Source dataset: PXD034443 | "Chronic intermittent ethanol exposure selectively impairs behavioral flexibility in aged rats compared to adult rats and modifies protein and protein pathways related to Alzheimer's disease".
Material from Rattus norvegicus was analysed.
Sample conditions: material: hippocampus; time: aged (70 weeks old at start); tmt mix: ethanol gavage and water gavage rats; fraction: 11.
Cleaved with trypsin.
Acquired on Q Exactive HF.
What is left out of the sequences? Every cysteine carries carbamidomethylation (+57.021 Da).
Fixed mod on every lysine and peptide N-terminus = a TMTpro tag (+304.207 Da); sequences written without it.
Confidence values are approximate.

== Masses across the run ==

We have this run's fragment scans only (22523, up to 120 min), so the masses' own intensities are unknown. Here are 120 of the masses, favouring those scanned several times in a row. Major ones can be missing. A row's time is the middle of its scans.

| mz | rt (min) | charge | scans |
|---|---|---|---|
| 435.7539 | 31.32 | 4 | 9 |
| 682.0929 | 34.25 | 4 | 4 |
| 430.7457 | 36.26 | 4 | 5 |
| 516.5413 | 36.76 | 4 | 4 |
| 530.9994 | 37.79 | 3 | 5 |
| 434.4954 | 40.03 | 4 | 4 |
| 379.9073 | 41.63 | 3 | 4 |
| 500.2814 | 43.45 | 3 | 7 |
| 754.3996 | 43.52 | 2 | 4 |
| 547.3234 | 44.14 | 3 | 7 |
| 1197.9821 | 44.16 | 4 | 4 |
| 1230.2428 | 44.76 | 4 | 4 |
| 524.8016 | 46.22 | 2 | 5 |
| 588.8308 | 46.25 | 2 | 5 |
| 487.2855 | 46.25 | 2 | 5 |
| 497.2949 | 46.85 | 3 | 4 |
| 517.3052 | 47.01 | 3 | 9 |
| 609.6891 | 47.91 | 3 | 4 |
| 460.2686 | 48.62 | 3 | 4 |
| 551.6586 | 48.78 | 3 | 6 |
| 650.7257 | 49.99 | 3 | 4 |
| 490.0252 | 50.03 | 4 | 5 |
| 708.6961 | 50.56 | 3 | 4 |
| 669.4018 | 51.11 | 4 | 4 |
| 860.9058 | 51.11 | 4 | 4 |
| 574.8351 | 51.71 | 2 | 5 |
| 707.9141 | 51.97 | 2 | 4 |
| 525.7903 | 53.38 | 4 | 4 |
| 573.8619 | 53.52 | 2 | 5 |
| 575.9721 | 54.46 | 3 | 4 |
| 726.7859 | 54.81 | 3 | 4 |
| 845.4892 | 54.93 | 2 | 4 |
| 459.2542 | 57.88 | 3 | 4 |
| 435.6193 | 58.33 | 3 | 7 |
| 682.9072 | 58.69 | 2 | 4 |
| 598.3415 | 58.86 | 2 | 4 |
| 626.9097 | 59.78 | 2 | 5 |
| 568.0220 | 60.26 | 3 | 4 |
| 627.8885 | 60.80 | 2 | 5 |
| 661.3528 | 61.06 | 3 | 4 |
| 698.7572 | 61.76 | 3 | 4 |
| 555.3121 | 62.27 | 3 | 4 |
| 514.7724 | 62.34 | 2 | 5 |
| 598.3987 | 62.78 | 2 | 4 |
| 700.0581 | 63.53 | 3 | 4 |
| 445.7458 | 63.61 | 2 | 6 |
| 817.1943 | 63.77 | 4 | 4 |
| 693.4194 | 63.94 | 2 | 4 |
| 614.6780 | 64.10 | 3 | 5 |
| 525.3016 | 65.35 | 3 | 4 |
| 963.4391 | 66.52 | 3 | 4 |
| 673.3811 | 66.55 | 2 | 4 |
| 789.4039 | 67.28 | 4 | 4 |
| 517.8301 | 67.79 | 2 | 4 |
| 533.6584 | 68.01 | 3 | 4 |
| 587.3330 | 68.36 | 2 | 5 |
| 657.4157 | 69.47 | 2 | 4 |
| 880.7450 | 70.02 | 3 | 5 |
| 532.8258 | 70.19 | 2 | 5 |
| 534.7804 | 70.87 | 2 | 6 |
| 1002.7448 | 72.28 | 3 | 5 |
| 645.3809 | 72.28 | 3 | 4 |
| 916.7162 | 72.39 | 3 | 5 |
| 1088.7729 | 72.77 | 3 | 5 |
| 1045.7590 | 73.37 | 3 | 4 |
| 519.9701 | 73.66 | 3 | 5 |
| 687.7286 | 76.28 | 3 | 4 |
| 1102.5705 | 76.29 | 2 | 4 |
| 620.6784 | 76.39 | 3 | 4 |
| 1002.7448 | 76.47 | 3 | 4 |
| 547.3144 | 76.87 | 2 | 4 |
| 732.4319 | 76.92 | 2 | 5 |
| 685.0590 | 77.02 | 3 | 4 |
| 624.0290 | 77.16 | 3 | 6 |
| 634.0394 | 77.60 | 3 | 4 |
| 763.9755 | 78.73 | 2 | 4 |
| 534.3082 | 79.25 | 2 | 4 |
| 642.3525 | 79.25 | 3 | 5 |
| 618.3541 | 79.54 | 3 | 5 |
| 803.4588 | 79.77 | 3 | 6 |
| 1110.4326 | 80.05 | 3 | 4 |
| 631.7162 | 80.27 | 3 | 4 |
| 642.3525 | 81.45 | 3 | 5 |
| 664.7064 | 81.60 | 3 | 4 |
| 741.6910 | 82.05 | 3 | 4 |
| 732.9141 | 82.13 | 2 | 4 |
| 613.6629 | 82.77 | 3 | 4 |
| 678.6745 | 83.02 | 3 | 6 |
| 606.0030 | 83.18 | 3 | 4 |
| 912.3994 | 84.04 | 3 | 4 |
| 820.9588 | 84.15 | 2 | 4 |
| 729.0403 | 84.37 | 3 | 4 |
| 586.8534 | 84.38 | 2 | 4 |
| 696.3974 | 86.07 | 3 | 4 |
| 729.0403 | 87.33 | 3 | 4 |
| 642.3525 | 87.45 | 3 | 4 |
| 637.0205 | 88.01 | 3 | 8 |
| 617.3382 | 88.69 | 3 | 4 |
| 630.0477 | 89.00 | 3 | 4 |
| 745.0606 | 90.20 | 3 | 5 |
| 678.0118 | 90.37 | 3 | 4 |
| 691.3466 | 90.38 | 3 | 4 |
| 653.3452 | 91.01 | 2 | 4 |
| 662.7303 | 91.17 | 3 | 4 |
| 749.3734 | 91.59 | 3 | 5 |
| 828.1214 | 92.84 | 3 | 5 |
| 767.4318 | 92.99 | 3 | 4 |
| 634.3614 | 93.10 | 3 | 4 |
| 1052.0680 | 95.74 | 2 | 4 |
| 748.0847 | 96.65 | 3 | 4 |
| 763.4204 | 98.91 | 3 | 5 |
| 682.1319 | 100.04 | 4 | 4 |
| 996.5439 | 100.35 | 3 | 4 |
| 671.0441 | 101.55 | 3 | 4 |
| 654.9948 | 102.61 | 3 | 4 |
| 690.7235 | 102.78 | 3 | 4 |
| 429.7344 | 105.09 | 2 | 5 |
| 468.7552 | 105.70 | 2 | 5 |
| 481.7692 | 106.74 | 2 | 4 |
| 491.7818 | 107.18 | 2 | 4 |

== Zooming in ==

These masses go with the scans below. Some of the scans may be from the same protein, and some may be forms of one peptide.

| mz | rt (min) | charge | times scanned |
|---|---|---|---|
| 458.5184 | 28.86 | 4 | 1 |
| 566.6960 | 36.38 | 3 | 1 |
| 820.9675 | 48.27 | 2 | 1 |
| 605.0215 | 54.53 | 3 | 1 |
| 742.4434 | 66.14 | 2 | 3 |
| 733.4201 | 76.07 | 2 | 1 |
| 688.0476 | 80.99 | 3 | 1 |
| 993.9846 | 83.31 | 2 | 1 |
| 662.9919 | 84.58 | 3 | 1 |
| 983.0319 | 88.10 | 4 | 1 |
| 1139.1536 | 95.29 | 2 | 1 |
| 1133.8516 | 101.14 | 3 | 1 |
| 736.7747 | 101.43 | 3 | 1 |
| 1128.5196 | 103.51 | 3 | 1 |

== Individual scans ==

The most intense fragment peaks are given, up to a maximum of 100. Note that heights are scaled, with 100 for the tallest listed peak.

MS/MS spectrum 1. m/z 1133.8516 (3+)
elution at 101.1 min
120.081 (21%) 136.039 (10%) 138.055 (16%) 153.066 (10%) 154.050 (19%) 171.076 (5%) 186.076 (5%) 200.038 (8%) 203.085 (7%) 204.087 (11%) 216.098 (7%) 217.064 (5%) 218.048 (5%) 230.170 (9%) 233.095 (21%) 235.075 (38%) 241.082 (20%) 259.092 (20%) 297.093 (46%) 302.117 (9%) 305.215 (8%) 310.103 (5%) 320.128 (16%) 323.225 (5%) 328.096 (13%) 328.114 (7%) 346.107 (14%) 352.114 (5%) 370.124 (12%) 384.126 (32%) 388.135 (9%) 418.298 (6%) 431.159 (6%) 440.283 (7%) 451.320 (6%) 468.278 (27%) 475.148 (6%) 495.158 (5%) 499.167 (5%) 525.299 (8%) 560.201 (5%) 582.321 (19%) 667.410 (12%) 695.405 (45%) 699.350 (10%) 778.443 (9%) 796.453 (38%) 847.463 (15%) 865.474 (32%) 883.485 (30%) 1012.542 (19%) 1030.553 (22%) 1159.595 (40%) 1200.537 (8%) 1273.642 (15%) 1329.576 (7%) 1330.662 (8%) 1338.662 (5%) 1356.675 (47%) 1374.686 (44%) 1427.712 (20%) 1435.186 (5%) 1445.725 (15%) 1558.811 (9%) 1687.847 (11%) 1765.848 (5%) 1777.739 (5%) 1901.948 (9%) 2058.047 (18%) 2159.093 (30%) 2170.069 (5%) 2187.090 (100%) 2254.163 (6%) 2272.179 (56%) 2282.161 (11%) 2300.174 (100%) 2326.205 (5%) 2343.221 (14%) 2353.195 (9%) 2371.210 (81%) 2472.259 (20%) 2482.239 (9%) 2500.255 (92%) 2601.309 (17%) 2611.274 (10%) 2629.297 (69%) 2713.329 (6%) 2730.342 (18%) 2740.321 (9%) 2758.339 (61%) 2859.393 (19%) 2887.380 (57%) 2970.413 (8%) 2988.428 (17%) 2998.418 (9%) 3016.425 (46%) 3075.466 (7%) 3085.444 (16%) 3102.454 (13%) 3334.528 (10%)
Identified fragments:
imm. F	120.081
internal-NT	216.098
internal-SM(+15.99)-H2O	217.064
y2-CH4SO	233.095
internal-SM(+15.99)	235.075
internal-EE-H2O	241.082
internal-EE	259.092
y2	297.093
whole tag	305.215
y3-CH4SO	320.128
internal-EEE-H2O	370.124
y3	384.126
internal-EEE	388.135
a1	440.283
b1	468.278
y4-H2O	495.158
b2	525.299
b3	582.321
a4	667.410
b4	695.405
b5-H2O	778.443
b5	796.453
b6-H2O	865.474
b6	883.485
b7-H2O	1012.542
b7	1030.553
b8	1159.595
b9	1273.642
b10-H2O	1356.675
b10	1374.686
b11-H2O	1427.712
b23-H2O++	1435.186
b11	1445.725
b12	1558.811
b13	1687.847
y15-CH4SO	1777.739
b15	1901.948
b16	2058.047
a17	2159.093
b17-NH3	2170.069
b17	2187.090
a18	2272.179
b18-H2O	2282.161
b18	2300.174
a19	2343.221
b19-H2O	2353.195
b19	2371.210
a20	2472.259
b20-H2O	2482.239
b20	2500.255
a21	2601.309
b21-H2O	2611.274
b21	2629.297
a22	2730.342
b22-H2O	2740.321
b22	2758.339
a23	2859.393
b23	2887.380
a24	2988.428
b24-H2O	2998.418
b24	3016.425
b25-H2O	3085.444
Top hit: YGGITSFENTAIEVDREIAEEEEESM(+15.99)M 55% or YGGITSFENTAIEVDREIAEEEEESMM(+15.99) 45%
The fragments leave the site open.
From: Sodium-dependent proline transporter (Slc6a7, P28573)

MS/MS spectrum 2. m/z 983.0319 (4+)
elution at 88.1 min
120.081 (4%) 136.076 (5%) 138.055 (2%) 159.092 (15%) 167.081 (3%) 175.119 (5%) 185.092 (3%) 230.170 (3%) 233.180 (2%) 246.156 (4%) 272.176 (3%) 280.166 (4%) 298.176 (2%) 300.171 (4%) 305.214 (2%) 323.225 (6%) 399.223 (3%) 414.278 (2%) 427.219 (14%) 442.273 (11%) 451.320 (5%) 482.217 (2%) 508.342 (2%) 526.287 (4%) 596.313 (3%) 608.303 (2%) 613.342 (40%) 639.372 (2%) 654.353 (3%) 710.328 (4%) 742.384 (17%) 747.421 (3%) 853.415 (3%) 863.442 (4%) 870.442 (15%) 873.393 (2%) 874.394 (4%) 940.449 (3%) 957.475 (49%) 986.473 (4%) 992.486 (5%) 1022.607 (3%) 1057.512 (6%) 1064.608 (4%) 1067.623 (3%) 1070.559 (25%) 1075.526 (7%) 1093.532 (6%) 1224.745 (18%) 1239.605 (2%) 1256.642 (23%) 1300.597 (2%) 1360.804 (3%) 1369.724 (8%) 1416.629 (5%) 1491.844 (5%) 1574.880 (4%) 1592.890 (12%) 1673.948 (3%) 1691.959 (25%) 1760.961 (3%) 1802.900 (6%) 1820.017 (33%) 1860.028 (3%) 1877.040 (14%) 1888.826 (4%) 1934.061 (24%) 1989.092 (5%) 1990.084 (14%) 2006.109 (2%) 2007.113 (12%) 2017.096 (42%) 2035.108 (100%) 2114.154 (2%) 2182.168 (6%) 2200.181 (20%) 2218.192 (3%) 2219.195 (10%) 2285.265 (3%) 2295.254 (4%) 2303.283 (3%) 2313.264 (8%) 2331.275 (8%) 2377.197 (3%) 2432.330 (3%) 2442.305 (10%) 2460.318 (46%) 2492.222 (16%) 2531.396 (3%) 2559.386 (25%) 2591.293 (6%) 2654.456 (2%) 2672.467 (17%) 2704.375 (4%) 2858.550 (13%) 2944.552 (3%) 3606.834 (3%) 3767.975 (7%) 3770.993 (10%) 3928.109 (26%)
Identified fragments:
imm. W	159.092
internal-PS-H2O	167.081
y1	175.119
internal-PS	185.092
y2	246.156
internal-LW-CO	272.176
internal-PSL-H2O	280.166
internal-PSL	298.176
internal-LW	300.171
whole tag	305.214
internal-TPSL	399.223
a1	414.278
internal-PSLE	427.219
b1	442.273
internal-PSLEV	526.287
y6-NH3	596.313
y6	613.342
internal-PSLEVL	639.372
b3	654.353
y7	742.384
y8-NH3	853.415
y8	870.442
y9-NH3	940.449
y9	957.475
b6	1022.607
y10	1070.559
y11-NH3	1239.605
y11	1256.642
b9	1360.804
y12	1369.724
b10	1491.844
b11-H2O	1574.880
b11	1592.890
b12-H2O	1673.948
b12	1691.959
b13	1820.017
b14-NH3	1860.028
b14	1877.040
b15	1934.061
a16	2007.113
b16-H2O	2017.096
b16	2035.108
b17-H2O	2114.154
b18	2219.195
Top hit: HPDLVRPLQMTVQGGTPSLEVLWLSQEPAAQAR 99%
From: Constitutive coactivator of peroxisome proliferator-activated receptor gamma (Fam120b, A0A0G2K8J8)

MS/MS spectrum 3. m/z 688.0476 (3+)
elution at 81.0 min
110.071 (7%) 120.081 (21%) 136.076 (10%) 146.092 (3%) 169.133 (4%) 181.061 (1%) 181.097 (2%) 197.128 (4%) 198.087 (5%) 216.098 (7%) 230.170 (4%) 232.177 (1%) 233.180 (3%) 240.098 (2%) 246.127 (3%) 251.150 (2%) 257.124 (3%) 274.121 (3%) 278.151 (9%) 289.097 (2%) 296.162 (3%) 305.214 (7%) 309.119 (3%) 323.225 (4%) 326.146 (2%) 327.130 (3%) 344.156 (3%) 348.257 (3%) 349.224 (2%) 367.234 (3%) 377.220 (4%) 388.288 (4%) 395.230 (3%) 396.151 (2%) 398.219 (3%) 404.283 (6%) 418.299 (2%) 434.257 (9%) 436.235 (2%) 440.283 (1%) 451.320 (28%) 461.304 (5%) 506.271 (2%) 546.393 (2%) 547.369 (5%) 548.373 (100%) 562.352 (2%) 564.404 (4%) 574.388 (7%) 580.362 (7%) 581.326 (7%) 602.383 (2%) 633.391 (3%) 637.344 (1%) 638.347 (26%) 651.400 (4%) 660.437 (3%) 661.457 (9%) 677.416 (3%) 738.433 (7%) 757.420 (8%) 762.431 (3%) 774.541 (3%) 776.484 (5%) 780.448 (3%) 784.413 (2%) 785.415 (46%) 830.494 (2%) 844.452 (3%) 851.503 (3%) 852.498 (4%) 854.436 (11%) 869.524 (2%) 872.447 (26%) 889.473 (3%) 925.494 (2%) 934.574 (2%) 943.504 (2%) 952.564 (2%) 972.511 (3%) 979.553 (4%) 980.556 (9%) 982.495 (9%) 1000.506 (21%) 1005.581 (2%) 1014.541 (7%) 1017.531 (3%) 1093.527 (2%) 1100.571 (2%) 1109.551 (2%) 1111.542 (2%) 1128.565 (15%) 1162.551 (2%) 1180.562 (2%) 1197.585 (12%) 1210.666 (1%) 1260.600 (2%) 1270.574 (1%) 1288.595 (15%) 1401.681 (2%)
Identified fragments:
imm. F	120.081
internal-SQ-H2O	198.087
internal-SQ	216.098
internal-CL-CO	246.127
internal-QQ	257.124
internal-CL	274.121
internal-QC	289.097
whole tag	305.214
internal-SQQ-H2O	326.146
internal-SQQ	344.156
b1	434.257
y1	451.320
y2	548.373
b2	581.326
b3	638.347
y3	661.457
a4	757.420
y4	774.541
b4	785.415
a5	844.452
b5-H2O	854.436
b5	872.447
y5	934.574
a6	972.511
b6-H2O	982.495
b6	1000.506
a7	1100.571
b7-NH3	1111.542
b7	1128.565
a8	1260.600
b8-H2O	1270.574
b8	1288.595
b9	1401.681
Top hit: EFGFSQQCLLPK 99%
From: protein-serine/threonine phosphatase (Ssh2, A0ABK0L091)

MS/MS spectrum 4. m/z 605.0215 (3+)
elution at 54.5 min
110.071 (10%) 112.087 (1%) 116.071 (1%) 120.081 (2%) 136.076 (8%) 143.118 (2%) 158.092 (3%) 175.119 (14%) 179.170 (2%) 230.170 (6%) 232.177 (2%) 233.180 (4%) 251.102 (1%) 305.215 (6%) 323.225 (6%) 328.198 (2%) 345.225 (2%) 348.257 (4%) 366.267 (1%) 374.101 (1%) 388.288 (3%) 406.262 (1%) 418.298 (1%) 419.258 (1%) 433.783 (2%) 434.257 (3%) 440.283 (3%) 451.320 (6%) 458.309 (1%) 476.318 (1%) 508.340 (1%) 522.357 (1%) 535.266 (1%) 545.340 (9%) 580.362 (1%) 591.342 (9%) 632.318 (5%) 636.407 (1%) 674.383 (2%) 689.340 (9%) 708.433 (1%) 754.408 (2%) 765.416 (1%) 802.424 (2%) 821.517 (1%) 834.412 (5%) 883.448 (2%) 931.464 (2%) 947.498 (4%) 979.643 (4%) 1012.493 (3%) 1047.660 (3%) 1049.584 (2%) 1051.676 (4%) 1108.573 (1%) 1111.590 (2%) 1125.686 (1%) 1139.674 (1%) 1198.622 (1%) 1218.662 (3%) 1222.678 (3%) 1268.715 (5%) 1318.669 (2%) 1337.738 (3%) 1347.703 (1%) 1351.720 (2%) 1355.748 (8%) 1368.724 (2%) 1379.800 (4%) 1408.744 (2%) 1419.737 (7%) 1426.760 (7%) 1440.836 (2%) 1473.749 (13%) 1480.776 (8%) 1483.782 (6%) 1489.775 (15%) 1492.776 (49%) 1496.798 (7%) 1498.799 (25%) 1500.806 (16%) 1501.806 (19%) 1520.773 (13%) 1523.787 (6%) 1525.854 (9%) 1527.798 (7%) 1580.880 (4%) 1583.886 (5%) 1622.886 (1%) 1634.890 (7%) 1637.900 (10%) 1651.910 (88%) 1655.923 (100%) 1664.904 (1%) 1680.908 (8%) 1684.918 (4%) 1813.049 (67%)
Identified fragments:
imm. R-NH3	112.087
y1-NH3	158.092
y1	175.119
whole tag	305.215
y3-NH3	328.198
y3	345.225
a1	406.262
b2++	433.783
b1	434.257
y4	458.309
y5	545.340
y6	674.383
y7	834.412
y8	947.498
b3	979.643
b4	1139.674
b5	1268.715
b6-H2O	1337.738
b6	1355.748
y9	1379.800
b8	1525.854
precursor	1813.049
Top hit: EKLCESLGLR 90%
From: Constitutive coactivator of peroxisome proliferator-activated receptor gamma (Fam120b, A0A0G2K8J8)

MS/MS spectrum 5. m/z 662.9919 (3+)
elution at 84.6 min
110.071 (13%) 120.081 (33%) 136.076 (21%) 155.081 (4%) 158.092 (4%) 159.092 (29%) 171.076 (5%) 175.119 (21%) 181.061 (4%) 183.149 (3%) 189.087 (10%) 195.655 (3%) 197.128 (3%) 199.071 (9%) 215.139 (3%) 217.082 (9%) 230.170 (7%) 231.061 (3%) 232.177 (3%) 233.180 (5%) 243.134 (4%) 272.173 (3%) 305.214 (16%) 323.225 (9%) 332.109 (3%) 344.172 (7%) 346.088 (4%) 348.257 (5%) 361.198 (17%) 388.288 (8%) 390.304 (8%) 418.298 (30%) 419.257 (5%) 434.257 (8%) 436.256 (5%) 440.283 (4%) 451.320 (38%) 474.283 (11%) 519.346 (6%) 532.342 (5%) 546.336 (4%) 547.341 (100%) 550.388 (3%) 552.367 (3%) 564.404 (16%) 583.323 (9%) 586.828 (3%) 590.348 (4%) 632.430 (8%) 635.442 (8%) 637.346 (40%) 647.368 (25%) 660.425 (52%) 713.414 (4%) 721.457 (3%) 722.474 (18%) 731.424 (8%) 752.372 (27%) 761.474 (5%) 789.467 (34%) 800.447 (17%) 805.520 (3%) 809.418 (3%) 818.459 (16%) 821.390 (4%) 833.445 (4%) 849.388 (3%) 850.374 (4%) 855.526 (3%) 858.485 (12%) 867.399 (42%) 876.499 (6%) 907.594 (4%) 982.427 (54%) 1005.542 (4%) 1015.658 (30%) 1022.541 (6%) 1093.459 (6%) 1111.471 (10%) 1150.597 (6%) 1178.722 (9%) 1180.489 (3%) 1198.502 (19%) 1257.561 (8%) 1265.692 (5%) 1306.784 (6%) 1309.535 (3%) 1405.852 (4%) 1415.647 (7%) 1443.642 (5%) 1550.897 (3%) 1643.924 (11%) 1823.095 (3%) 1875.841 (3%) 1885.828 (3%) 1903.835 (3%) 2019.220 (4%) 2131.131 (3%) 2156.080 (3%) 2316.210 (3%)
Identified fragments:
imm. Y	136.076
y1-NH3	158.092
imm. W	159.092
y1	175.119
internal-ES-CO	189.087
internal-ES-H2O	199.071
internal-EL-CO	215.139
internal-ES	217.082
internal-DN(+0.98)	231.061
internal-EL	243.134
whole tag	305.214
internal-SED	332.109
y2-NH3	344.172
internal-DN(+0.98)D	346.088
y2	361.198
a1	390.304
b1	418.298
y3	474.283
a2	519.346
b2	547.341
a3	632.430
y4	637.346
b3	660.425
y5	752.372
a4	761.474
b4	789.467
y6-H2O	849.388
y6-NH3	850.374
b5-H2O	858.485
y6	867.399
b5	876.499
y7	982.427
b6	1005.542
y8-H2O	1093.459
y8	1111.471
y9-H2O	1180.489
y9	1198.502
y10-H2O	1309.535
Top hit: IELESEDN(+0.98)DYLWR 99%
From: Isoform 3 of Electrogenic sodium bicarbonate cotransporter 1 (Slc4a4, Q9JI66-3) (or a close relative)

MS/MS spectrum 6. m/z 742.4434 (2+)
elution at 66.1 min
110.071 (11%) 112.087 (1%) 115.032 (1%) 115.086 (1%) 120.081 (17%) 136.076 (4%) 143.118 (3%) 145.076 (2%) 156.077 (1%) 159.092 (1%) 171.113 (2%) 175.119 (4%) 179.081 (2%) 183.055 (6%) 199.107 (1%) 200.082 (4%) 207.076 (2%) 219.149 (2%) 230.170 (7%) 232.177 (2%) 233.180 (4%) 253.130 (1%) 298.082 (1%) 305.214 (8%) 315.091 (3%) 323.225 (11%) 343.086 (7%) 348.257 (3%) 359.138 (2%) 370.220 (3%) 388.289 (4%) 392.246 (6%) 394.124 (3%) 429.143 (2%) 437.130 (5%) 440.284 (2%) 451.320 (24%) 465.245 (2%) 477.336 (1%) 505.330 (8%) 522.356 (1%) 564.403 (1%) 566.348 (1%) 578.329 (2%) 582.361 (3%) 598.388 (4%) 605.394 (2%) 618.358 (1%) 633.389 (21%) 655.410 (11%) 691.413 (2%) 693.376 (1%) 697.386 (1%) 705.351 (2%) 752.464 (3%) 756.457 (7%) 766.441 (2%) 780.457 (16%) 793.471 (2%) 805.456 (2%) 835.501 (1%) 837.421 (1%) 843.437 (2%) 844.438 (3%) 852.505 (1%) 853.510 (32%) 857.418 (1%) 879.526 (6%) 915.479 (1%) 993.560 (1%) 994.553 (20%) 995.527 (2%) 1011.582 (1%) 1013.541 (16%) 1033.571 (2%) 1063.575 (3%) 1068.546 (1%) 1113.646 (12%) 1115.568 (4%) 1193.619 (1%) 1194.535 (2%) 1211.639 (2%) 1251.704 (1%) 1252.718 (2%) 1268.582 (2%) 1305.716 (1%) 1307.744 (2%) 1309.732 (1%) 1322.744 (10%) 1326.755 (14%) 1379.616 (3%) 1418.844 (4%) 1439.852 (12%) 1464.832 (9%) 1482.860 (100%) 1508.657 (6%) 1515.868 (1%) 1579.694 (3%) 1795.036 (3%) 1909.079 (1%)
Identified fragments:
whole tag	305.214
y1	451.320
b1	465.245
y2	566.348
b2	578.329
b3	691.413
y4	793.471
b4	805.456
b6	1033.571
Top hit: CIINLDK 90%
From: Nuclear receptor interacting protein 3 (Nrip3, D4A2K5)

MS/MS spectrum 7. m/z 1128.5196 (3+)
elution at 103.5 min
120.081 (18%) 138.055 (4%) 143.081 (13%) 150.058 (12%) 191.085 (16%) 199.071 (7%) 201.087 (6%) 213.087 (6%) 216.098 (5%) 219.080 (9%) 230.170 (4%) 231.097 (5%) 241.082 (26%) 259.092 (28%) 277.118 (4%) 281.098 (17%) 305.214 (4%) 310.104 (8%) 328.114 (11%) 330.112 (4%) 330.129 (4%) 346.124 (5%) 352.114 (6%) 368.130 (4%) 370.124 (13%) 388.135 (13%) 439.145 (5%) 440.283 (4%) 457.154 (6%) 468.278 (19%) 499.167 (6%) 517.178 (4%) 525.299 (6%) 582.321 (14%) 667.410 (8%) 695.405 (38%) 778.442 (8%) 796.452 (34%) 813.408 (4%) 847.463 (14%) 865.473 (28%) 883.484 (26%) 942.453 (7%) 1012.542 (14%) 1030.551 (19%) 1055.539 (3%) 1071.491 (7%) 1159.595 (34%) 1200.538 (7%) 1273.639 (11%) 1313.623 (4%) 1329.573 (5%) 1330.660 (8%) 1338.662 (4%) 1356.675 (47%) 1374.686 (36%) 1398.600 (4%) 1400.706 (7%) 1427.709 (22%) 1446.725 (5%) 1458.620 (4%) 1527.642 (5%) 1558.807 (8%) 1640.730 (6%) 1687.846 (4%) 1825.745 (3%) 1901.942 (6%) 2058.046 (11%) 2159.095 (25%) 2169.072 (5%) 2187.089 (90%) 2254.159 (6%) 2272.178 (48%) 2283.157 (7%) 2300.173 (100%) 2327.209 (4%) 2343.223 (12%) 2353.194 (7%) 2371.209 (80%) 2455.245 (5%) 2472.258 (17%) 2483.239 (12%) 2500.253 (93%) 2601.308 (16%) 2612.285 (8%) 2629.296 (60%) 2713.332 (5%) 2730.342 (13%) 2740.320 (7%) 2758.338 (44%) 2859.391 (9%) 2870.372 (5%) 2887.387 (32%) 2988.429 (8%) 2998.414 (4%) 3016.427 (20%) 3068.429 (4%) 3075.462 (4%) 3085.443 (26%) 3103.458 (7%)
Identified fragments:
imm. F	120.081
y1	150.058
internal-SM-CO	191.085
internal-AE	201.087
internal-NT	216.098
internal-SM	219.080
internal-EE-CO	231.097
internal-EE-H2O	241.082
internal-EE	259.092
internal-FE	277.118
y2	281.098
whole tag	305.214
internal-EES-H2O	328.114
internal-AEE	330.129
internal-EES	346.124
y3	368.130
internal-EEE-H2O	370.124
internal-EEE	388.135
a1	440.283
b1	468.278
internal-EEEE	517.178
b2	525.299
b3	582.321
a4	667.410
b4	695.405
b5-H2O	778.442
b5	796.452
b6-H2O	865.473
b6	883.484
b7-H2O	1012.542
b7	1030.551
b8	1159.595
b9	1273.639
b10-H2O	1356.675
b10	1374.686
b11-H2O	1427.709
b12	1558.807
b13	1687.846
y15	1825.745
b15	1901.942
b16	2058.046
a17	2159.095
b17-H2O	2169.072
b17	2187.089
a18	2272.178
b18-NH3	2283.157
b18	2300.173
a19	2343.223
b19-H2O	2353.194
b19	2371.209
a20	2472.258
b20-NH3	2483.239
b20	2500.253
a21	2601.308
b21-NH3	2612.285
b21	2629.296
a22	2730.342
b22-H2O	2740.320
b22	2758.338
a23	2859.391
b23-NH3	2870.372
b23	2887.387
a24	2988.429
b24-H2O	2998.414
b24	3016.427
a25	3075.462
b25-H2O	3085.443
b25	3103.458
Top hit: YGGITSFENTAIEVDREIAEEEEESMM 99%
From: Sodium-dependent proline transporter (Slc6a7, P28573)

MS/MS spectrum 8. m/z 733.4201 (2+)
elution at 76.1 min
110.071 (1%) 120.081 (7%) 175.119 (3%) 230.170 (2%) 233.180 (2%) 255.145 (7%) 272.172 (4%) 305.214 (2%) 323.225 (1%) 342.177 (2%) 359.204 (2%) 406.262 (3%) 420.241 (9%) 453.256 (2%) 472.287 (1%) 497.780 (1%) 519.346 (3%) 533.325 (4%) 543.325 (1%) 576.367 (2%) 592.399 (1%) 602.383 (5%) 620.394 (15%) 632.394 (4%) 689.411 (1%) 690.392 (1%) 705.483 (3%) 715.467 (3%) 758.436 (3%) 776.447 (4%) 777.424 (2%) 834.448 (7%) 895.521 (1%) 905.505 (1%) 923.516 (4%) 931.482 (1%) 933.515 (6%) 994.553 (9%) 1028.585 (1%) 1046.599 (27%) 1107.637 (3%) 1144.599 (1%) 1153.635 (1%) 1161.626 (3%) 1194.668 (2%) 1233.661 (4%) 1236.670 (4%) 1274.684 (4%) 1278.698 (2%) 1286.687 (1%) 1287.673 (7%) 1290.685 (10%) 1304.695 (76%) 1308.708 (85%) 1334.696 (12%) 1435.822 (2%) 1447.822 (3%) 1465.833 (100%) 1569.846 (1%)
Identified fragments:
imm. F	120.081
y1	175.119
y2-NH3	255.145
y2	272.172
whole tag	305.214
y3-NH3	342.177
y3	359.204
b1	420.241
y4	472.287
b2	533.325
y5	543.325
b3	632.394
b4	689.411
y6	690.392
b5-H2O	758.436
b5	776.447
y7	777.424
y8	834.448
a6	895.521
b6-H2O	905.505
b6	923.516
y9	933.515
b7	994.553
y10-H2O	1028.585
y10	1046.599
b8	1107.637
b9	1194.668
precursor	1465.833
Top hit: DLVGSFALSPR 99%
From: Sirtuin 3 (Sirt3, A0A8I5XWT5)

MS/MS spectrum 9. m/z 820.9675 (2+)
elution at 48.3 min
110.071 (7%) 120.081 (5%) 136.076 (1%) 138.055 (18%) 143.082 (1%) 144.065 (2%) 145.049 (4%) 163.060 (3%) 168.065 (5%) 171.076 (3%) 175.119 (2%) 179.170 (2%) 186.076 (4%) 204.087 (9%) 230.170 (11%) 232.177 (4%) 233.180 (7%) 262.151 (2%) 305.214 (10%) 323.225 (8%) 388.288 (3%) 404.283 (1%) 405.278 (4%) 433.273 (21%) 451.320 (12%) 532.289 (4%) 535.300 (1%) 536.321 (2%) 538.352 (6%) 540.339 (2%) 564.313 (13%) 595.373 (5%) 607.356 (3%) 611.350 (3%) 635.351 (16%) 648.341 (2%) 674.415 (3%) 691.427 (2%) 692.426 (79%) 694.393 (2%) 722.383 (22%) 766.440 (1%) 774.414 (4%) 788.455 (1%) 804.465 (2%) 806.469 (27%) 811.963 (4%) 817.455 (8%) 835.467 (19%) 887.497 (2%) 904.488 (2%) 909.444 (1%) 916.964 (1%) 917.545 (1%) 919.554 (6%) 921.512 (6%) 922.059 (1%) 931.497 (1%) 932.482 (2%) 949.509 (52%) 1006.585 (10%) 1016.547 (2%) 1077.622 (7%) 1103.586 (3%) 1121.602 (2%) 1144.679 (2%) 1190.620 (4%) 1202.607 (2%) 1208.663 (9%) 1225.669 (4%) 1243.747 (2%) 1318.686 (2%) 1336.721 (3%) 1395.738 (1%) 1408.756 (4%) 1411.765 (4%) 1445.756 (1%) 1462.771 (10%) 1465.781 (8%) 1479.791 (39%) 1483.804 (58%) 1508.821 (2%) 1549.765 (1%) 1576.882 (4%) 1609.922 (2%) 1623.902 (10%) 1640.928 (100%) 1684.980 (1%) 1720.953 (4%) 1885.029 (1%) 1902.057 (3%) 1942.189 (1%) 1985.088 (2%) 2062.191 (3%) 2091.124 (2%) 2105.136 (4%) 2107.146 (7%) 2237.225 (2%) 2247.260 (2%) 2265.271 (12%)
Identified fragments:
whole tag	305.214
a1	405.278
b1	433.273
y1	451.320
a2	536.321
y2	538.352
b2	564.313
y3	595.373
a3	607.356
b3	635.351
y4-H2O	674.415
y4	692.426
b4	722.383
y5-H2O	788.455
y5	806.469
precursor-H2O++	811.963
b5-H2O	817.455
b5	835.467
y6	919.554
a6	921.512
b6-H2O	931.497
b6-NH3	932.482
b6	949.509
y7	1006.585
y8	1077.622
b8	1103.586
b9	1190.620
y9	1208.663
precursor	1640.928
Top hit: QMASLNPGSK 99%
From: Constitutive coactivator of peroxisome proliferator-activated receptor gamma (Fam120b, A0A0G2K8J8)

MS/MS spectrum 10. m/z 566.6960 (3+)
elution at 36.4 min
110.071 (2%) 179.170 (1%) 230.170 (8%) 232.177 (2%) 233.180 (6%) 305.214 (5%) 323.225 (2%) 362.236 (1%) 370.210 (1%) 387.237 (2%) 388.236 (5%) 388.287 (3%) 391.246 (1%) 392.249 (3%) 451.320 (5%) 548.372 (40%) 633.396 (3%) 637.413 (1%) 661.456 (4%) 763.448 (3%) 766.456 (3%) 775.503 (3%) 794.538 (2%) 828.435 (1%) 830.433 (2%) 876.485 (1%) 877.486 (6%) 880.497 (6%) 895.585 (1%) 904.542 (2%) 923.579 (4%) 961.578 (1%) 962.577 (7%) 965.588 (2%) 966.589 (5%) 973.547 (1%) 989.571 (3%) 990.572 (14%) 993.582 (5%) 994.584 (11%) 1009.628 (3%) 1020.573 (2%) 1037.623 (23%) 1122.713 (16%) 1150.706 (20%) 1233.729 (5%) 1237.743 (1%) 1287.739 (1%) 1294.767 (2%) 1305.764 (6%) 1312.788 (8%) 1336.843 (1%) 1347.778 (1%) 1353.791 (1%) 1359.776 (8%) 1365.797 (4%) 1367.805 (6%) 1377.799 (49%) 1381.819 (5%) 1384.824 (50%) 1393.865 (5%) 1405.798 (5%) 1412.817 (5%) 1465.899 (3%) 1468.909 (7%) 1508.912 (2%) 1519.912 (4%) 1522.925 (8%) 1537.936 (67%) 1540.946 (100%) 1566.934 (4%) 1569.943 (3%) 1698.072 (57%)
Identified fragments:
whole tag	305.214
b1	362.236
y1	451.320
y2	548.372
y3	661.456
y4	775.503
b2	794.538
a3	895.585
y5	904.542
b3	923.579
a4	1009.628
b4	1037.623
a5	1122.713
b5	1150.706
y6	1336.843
precursor	1698.072
Top hit: GKENLPK 99%
From: Phosphatidylinositol-3,5-bisphosphate 3-phosphatase MTMR2 (Mtmr2, A6JN73)

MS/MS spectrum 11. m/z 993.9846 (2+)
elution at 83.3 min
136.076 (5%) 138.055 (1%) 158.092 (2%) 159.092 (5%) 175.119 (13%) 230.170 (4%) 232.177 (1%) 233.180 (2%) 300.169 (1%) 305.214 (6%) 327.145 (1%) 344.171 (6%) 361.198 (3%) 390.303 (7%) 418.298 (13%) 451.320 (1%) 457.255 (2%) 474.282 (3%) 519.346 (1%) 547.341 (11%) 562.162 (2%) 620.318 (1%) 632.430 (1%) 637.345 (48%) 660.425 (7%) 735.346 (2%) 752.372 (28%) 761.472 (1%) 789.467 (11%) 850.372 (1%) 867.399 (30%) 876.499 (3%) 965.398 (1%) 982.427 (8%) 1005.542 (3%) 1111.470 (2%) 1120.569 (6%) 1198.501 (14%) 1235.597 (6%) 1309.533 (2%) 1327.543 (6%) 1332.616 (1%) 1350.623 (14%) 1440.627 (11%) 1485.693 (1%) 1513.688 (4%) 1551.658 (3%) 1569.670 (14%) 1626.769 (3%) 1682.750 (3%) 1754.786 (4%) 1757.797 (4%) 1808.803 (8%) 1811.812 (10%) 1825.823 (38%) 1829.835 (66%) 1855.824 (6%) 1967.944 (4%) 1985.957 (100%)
Same neutral mass as scan 5, in a different charge state. Shared peaks include scan 5's y2, y3, y4, y5, y6, y7, y8 and y9.
Identified fragments:
imm. Y	136.076
y1-NH3	158.092
imm. W	159.092
y1	175.119
internal-LW	300.169
whole tag	305.214
y2-NH3	344.171
y2	361.198
a1	390.303
b1	418.298
y3-NH3	457.255
y3	474.282
a2	519.346
b2	547.341
y4-NH3	620.318
a3	632.430
y4	637.345
b3	660.425
y5-NH3	735.346
y5	752.372
a4	761.472
b4	789.467
y6-NH3	850.372
y6	867.399
b5	876.499
y7-NH3	965.398
y7	982.427
b6	1005.542
y8	1111.470
b7	1120.569
y9	1198.501
b8	1235.597
y10-H2O	1309.533
y10	1327.543
b9-H2O	1332.616
b9	1350.623
y11	1440.627
a10	1485.693
b10	1513.688
y12-H2O	1551.658
y12	1569.670
b11	1626.769
Top hit: IELESEDN(+0.98)DYLWR 99%
From: Isoform 3 of Electrogenic sodium bicarbonate cotransporter 1 (Slc4a4, Q9JI66-3) (or a close relative)

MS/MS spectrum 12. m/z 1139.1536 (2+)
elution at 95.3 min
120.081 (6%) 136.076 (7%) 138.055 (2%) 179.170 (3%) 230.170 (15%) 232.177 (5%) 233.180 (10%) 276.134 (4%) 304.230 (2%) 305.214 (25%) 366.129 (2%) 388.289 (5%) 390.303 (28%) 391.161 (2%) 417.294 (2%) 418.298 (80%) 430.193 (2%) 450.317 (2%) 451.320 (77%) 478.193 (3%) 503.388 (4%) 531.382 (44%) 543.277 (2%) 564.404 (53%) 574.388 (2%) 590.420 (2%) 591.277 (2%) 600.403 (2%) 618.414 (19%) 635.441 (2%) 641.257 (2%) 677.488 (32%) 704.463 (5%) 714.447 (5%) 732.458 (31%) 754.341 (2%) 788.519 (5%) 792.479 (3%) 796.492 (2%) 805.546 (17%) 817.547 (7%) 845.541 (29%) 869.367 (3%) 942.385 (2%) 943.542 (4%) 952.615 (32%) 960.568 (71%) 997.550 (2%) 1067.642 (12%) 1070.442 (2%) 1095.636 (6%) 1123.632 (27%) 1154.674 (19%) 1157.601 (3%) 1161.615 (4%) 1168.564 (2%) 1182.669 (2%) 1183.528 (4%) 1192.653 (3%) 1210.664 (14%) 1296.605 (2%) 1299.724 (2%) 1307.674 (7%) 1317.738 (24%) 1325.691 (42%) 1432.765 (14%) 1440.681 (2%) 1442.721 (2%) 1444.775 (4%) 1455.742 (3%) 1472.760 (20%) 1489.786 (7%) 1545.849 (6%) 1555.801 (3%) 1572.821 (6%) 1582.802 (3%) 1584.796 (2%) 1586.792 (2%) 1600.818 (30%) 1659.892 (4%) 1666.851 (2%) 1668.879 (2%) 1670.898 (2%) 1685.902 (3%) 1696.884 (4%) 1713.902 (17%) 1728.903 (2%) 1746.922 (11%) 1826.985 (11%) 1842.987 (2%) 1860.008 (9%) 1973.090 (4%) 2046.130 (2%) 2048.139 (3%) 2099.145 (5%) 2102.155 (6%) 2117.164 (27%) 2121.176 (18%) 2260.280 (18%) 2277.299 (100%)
Identified fragments:
imm. F	120.081
imm. Y	136.076
internal-FQ	276.134
whole tag	305.214
internal-DYS	366.129
a1	390.303
internal-DFQ	391.161
b1	418.298
internal-SNLD	430.193
y1	451.320
internal-SDFQ	478.193
a2	503.388
b2	531.382
y2	564.404
a3	590.420
b3-H2O	600.403
b3	618.414
y3	677.488
a4	704.463
b4-H2O	714.447
b4	732.458
y4-NH3	788.519
y4	805.546
a5	817.547
b5	845.541
b6-NH3	943.542
y5	952.615
b6	960.568
y6	1067.642
a7	1095.636
b7	1123.632
y7	1154.674
a8	1182.669
b8-H2O	1192.653
b8	1210.664
y8-H2O	1299.724
b9-H2O	1307.674
y8	1317.738
b9	1325.691
y9	1432.765
b10-NH3	1455.742
b10	1472.760
y10	1545.849
a11	1572.821
b11-H2O	1582.802
b11	1600.818
y11	1659.892
a12	1685.902
b12-NH3	1696.884
b12	1713.902
y12-H2O	1728.903
y12	1746.922
b13	1826.985
y13-NH3	1842.987
y13	1860.008
precursor	2277.299
Top hit: IISNLDYSDFQIIK 99%
From: acylphosphatase (Acyp1, A0A0G2K899)

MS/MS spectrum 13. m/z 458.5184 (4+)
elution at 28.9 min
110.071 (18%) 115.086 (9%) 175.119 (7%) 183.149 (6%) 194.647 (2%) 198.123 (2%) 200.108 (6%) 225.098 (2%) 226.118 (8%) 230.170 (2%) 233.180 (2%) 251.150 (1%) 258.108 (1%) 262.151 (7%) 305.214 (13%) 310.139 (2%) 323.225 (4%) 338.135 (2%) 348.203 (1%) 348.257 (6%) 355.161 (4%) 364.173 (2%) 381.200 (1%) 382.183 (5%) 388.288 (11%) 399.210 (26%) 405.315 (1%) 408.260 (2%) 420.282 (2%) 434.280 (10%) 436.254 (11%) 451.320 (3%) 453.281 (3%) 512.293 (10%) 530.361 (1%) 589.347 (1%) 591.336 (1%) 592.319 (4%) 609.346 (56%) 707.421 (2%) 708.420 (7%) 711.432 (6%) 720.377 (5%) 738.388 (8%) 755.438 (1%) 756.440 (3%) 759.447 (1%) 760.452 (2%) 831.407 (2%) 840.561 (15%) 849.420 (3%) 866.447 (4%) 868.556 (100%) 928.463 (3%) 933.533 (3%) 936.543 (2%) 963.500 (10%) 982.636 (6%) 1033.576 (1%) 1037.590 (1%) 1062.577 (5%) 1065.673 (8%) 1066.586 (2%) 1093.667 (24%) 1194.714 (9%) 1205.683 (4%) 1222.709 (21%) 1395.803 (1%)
Identified fragments:
imm. H	110.071
y1	175.119
internal-PQ-CO	198.123
y3++	200.108
internal-HS	225.098
internal-PQ	226.118
internal-IH	251.150
internal-QE	258.108
y2	262.151
whole tag	305.214
internal-PIH	348.203
internal-PQE	355.161
y3-H2O	381.200
y3-NH3	382.183
y3	399.210
a1	408.260
b1	436.254
y4	512.293
internal-KP	530.361
y5-H2O	591.336
y5-NH3	592.319
y5	609.346
b7-NH3++	708.420
y6-H2O	720.377
y6	738.388
a2	840.561
y7-NH3	849.420
y7	866.447
b2	868.556
y8	963.500
a4	1065.673
b4	1093.667
a5	1194.714
b5-NH3	1205.683
b5	1222.709
y9	1395.803
Top hit: MKPQEPIHSR 99%
From: Phosphatidylinositol-3,5-bisphosphate 3-phosphatase MTMR2 (Mtmr2, A6JN73)

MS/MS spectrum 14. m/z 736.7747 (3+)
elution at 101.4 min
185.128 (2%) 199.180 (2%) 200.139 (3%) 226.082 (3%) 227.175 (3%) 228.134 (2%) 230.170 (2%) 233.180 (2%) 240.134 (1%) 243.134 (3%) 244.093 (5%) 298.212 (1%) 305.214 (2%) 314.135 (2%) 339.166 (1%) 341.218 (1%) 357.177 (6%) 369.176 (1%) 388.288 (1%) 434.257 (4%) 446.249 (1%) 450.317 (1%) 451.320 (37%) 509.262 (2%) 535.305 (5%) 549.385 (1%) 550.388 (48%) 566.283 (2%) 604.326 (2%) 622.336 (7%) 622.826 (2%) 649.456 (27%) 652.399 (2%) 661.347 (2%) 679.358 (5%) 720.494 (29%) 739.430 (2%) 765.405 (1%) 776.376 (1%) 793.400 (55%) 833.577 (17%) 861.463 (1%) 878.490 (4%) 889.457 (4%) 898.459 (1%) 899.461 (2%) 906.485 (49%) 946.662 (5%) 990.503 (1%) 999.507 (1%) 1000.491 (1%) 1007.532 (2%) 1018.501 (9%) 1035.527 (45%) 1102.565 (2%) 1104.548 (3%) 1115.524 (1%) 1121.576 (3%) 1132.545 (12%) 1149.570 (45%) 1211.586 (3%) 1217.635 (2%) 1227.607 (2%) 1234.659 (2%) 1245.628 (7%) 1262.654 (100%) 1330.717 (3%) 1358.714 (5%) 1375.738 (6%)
Identified fragments:
internal-LA	185.128
internal-LL-CO	199.180
internal-NL-CO	200.139
internal-EN-H2O	226.082
internal-LL	227.175
internal-NL	228.134
internal-LE	243.134
internal-EN	244.093
internal-LLA	298.212
whole tag	305.214
internal-NLE-H2O	339.166
internal-NLL	341.218
internal-NLE	357.177
b1	434.257
y1	451.320
b2	535.305
y2	550.388
b3-H2O	604.326
b3	622.336
y3	649.456
b4-H2O	661.347
b4	679.358
y4	720.494
a5	765.405
b5-NH3	776.376
b5	793.400
y5	833.577
a6	878.490
b6-NH3	889.457
b6	906.485
y6	946.662
a7	1007.532
b7-NH3	1018.501
b7	1035.527
a8	1121.576
b8-NH3	1132.545
b8	1149.570
a9	1234.659
b9-NH3	1245.628
b9	1262.654
b10-NH3	1358.714
b10	1375.738
Top hit: ETSGNLENLLLAVVK 99%
From: Annexin A5 (Anxa5, P14668)

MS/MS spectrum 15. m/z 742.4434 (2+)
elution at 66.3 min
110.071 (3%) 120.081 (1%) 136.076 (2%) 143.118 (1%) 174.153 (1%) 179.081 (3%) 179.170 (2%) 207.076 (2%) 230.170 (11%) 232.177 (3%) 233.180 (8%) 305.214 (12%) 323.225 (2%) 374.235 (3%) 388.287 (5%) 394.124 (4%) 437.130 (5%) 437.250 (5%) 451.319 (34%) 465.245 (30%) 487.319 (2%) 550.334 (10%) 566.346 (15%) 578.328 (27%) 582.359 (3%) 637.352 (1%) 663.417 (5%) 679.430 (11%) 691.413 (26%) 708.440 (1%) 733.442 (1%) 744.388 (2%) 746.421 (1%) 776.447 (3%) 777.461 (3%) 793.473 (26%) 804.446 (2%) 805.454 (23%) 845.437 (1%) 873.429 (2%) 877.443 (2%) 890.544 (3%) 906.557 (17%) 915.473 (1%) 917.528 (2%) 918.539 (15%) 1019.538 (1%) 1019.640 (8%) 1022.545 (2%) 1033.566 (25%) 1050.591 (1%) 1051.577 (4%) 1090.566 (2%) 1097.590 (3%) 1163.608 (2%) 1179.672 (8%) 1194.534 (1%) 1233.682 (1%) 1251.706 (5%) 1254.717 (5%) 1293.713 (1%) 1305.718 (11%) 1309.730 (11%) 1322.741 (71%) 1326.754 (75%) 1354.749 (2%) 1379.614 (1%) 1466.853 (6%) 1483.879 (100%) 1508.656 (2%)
Same precursor as scan 6 and at about the same time. Recurring here: scan 6's b1, b2, b3, b4, b6, y1, y2 and y4.
Identified fragments:
whole tag	305.214
a1	437.250
y1	451.319
b1	465.245
a2	550.334
y2	566.346
b2	578.328
a3	663.417
y3	679.430
b3	691.413
precursor-H2O++	733.442
y4-NH3	776.447
a4	777.461
y4	793.473
b4	805.454
a5	890.544
y5	906.557
b5	918.539
y6	1019.640
b6	1033.566
precursor	1483.879
Top hit: CIINLDK 99%
From: Nuclear receptor interacting protein 3 (Nrip3, D4A2K5)

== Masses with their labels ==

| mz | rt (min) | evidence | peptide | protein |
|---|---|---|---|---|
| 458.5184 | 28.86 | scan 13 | MKPQEPIHSR | Mtmr2 |
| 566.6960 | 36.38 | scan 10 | GKENLPK | Mtmr2 |
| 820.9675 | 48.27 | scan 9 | QMASLNPGSK | Fam120b |
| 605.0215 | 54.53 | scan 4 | EKLCESLGLR | Fam120b |
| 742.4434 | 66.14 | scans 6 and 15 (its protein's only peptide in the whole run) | CIINLDK | Nrip3 (rests on one peptide) |
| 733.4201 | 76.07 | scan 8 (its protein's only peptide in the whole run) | DLVGSFALSPR | Sirt3 (rests on one peptide) |
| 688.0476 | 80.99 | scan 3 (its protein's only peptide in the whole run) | EFGFSQQCLLPK | Ssh2 (rests on one peptide) |
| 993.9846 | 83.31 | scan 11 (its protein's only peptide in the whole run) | IELESEDN(+0.98)DYLWR | Slc4a4 (or a close relative) (rests on one peptide) |
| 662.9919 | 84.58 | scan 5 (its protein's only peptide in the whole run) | IELESEDN(+0.98)DYLWR | Slc4a4 (or a close relative) (rests on one peptide) |
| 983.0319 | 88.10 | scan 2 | HPDLVRPLQMTVQGGTPSLEVLWLSQEPAAQAR | Fam120b |
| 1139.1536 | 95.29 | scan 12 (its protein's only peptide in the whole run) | IISNLDYSDFQIIK | Acyp1 (rests on one peptide) |
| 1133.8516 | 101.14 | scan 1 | YGGITSFENTAIEVDREIAEEEEESM(+15.99)M (site uncertain) | Slc6a7 |
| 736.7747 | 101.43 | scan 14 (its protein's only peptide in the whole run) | ETSGNLENLLLAVVK | Anxa5 (rests on one peptide) |
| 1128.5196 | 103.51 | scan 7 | YGGITSFENTAIEVDREIAEEEEESMM | Slc6a7 |

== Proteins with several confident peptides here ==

- Scans 2, 4 and 9: 3 peptides of Constitutive coactivator of peroxisome proliferator-activated receptor gamma (Fam120b, A0A0G2K8J8). These scans cover residues 209-218, 326-335 and 537-569 of its 789 residues.
- Scans 10 and 13: 2 peptides of Phosphatidylinositol-3,5-bisphosphate 3-phosphatase MTMR2 (Mtmr2, A6JN73). These scans cover residues 529-535 and 587-596 of its 643 residues.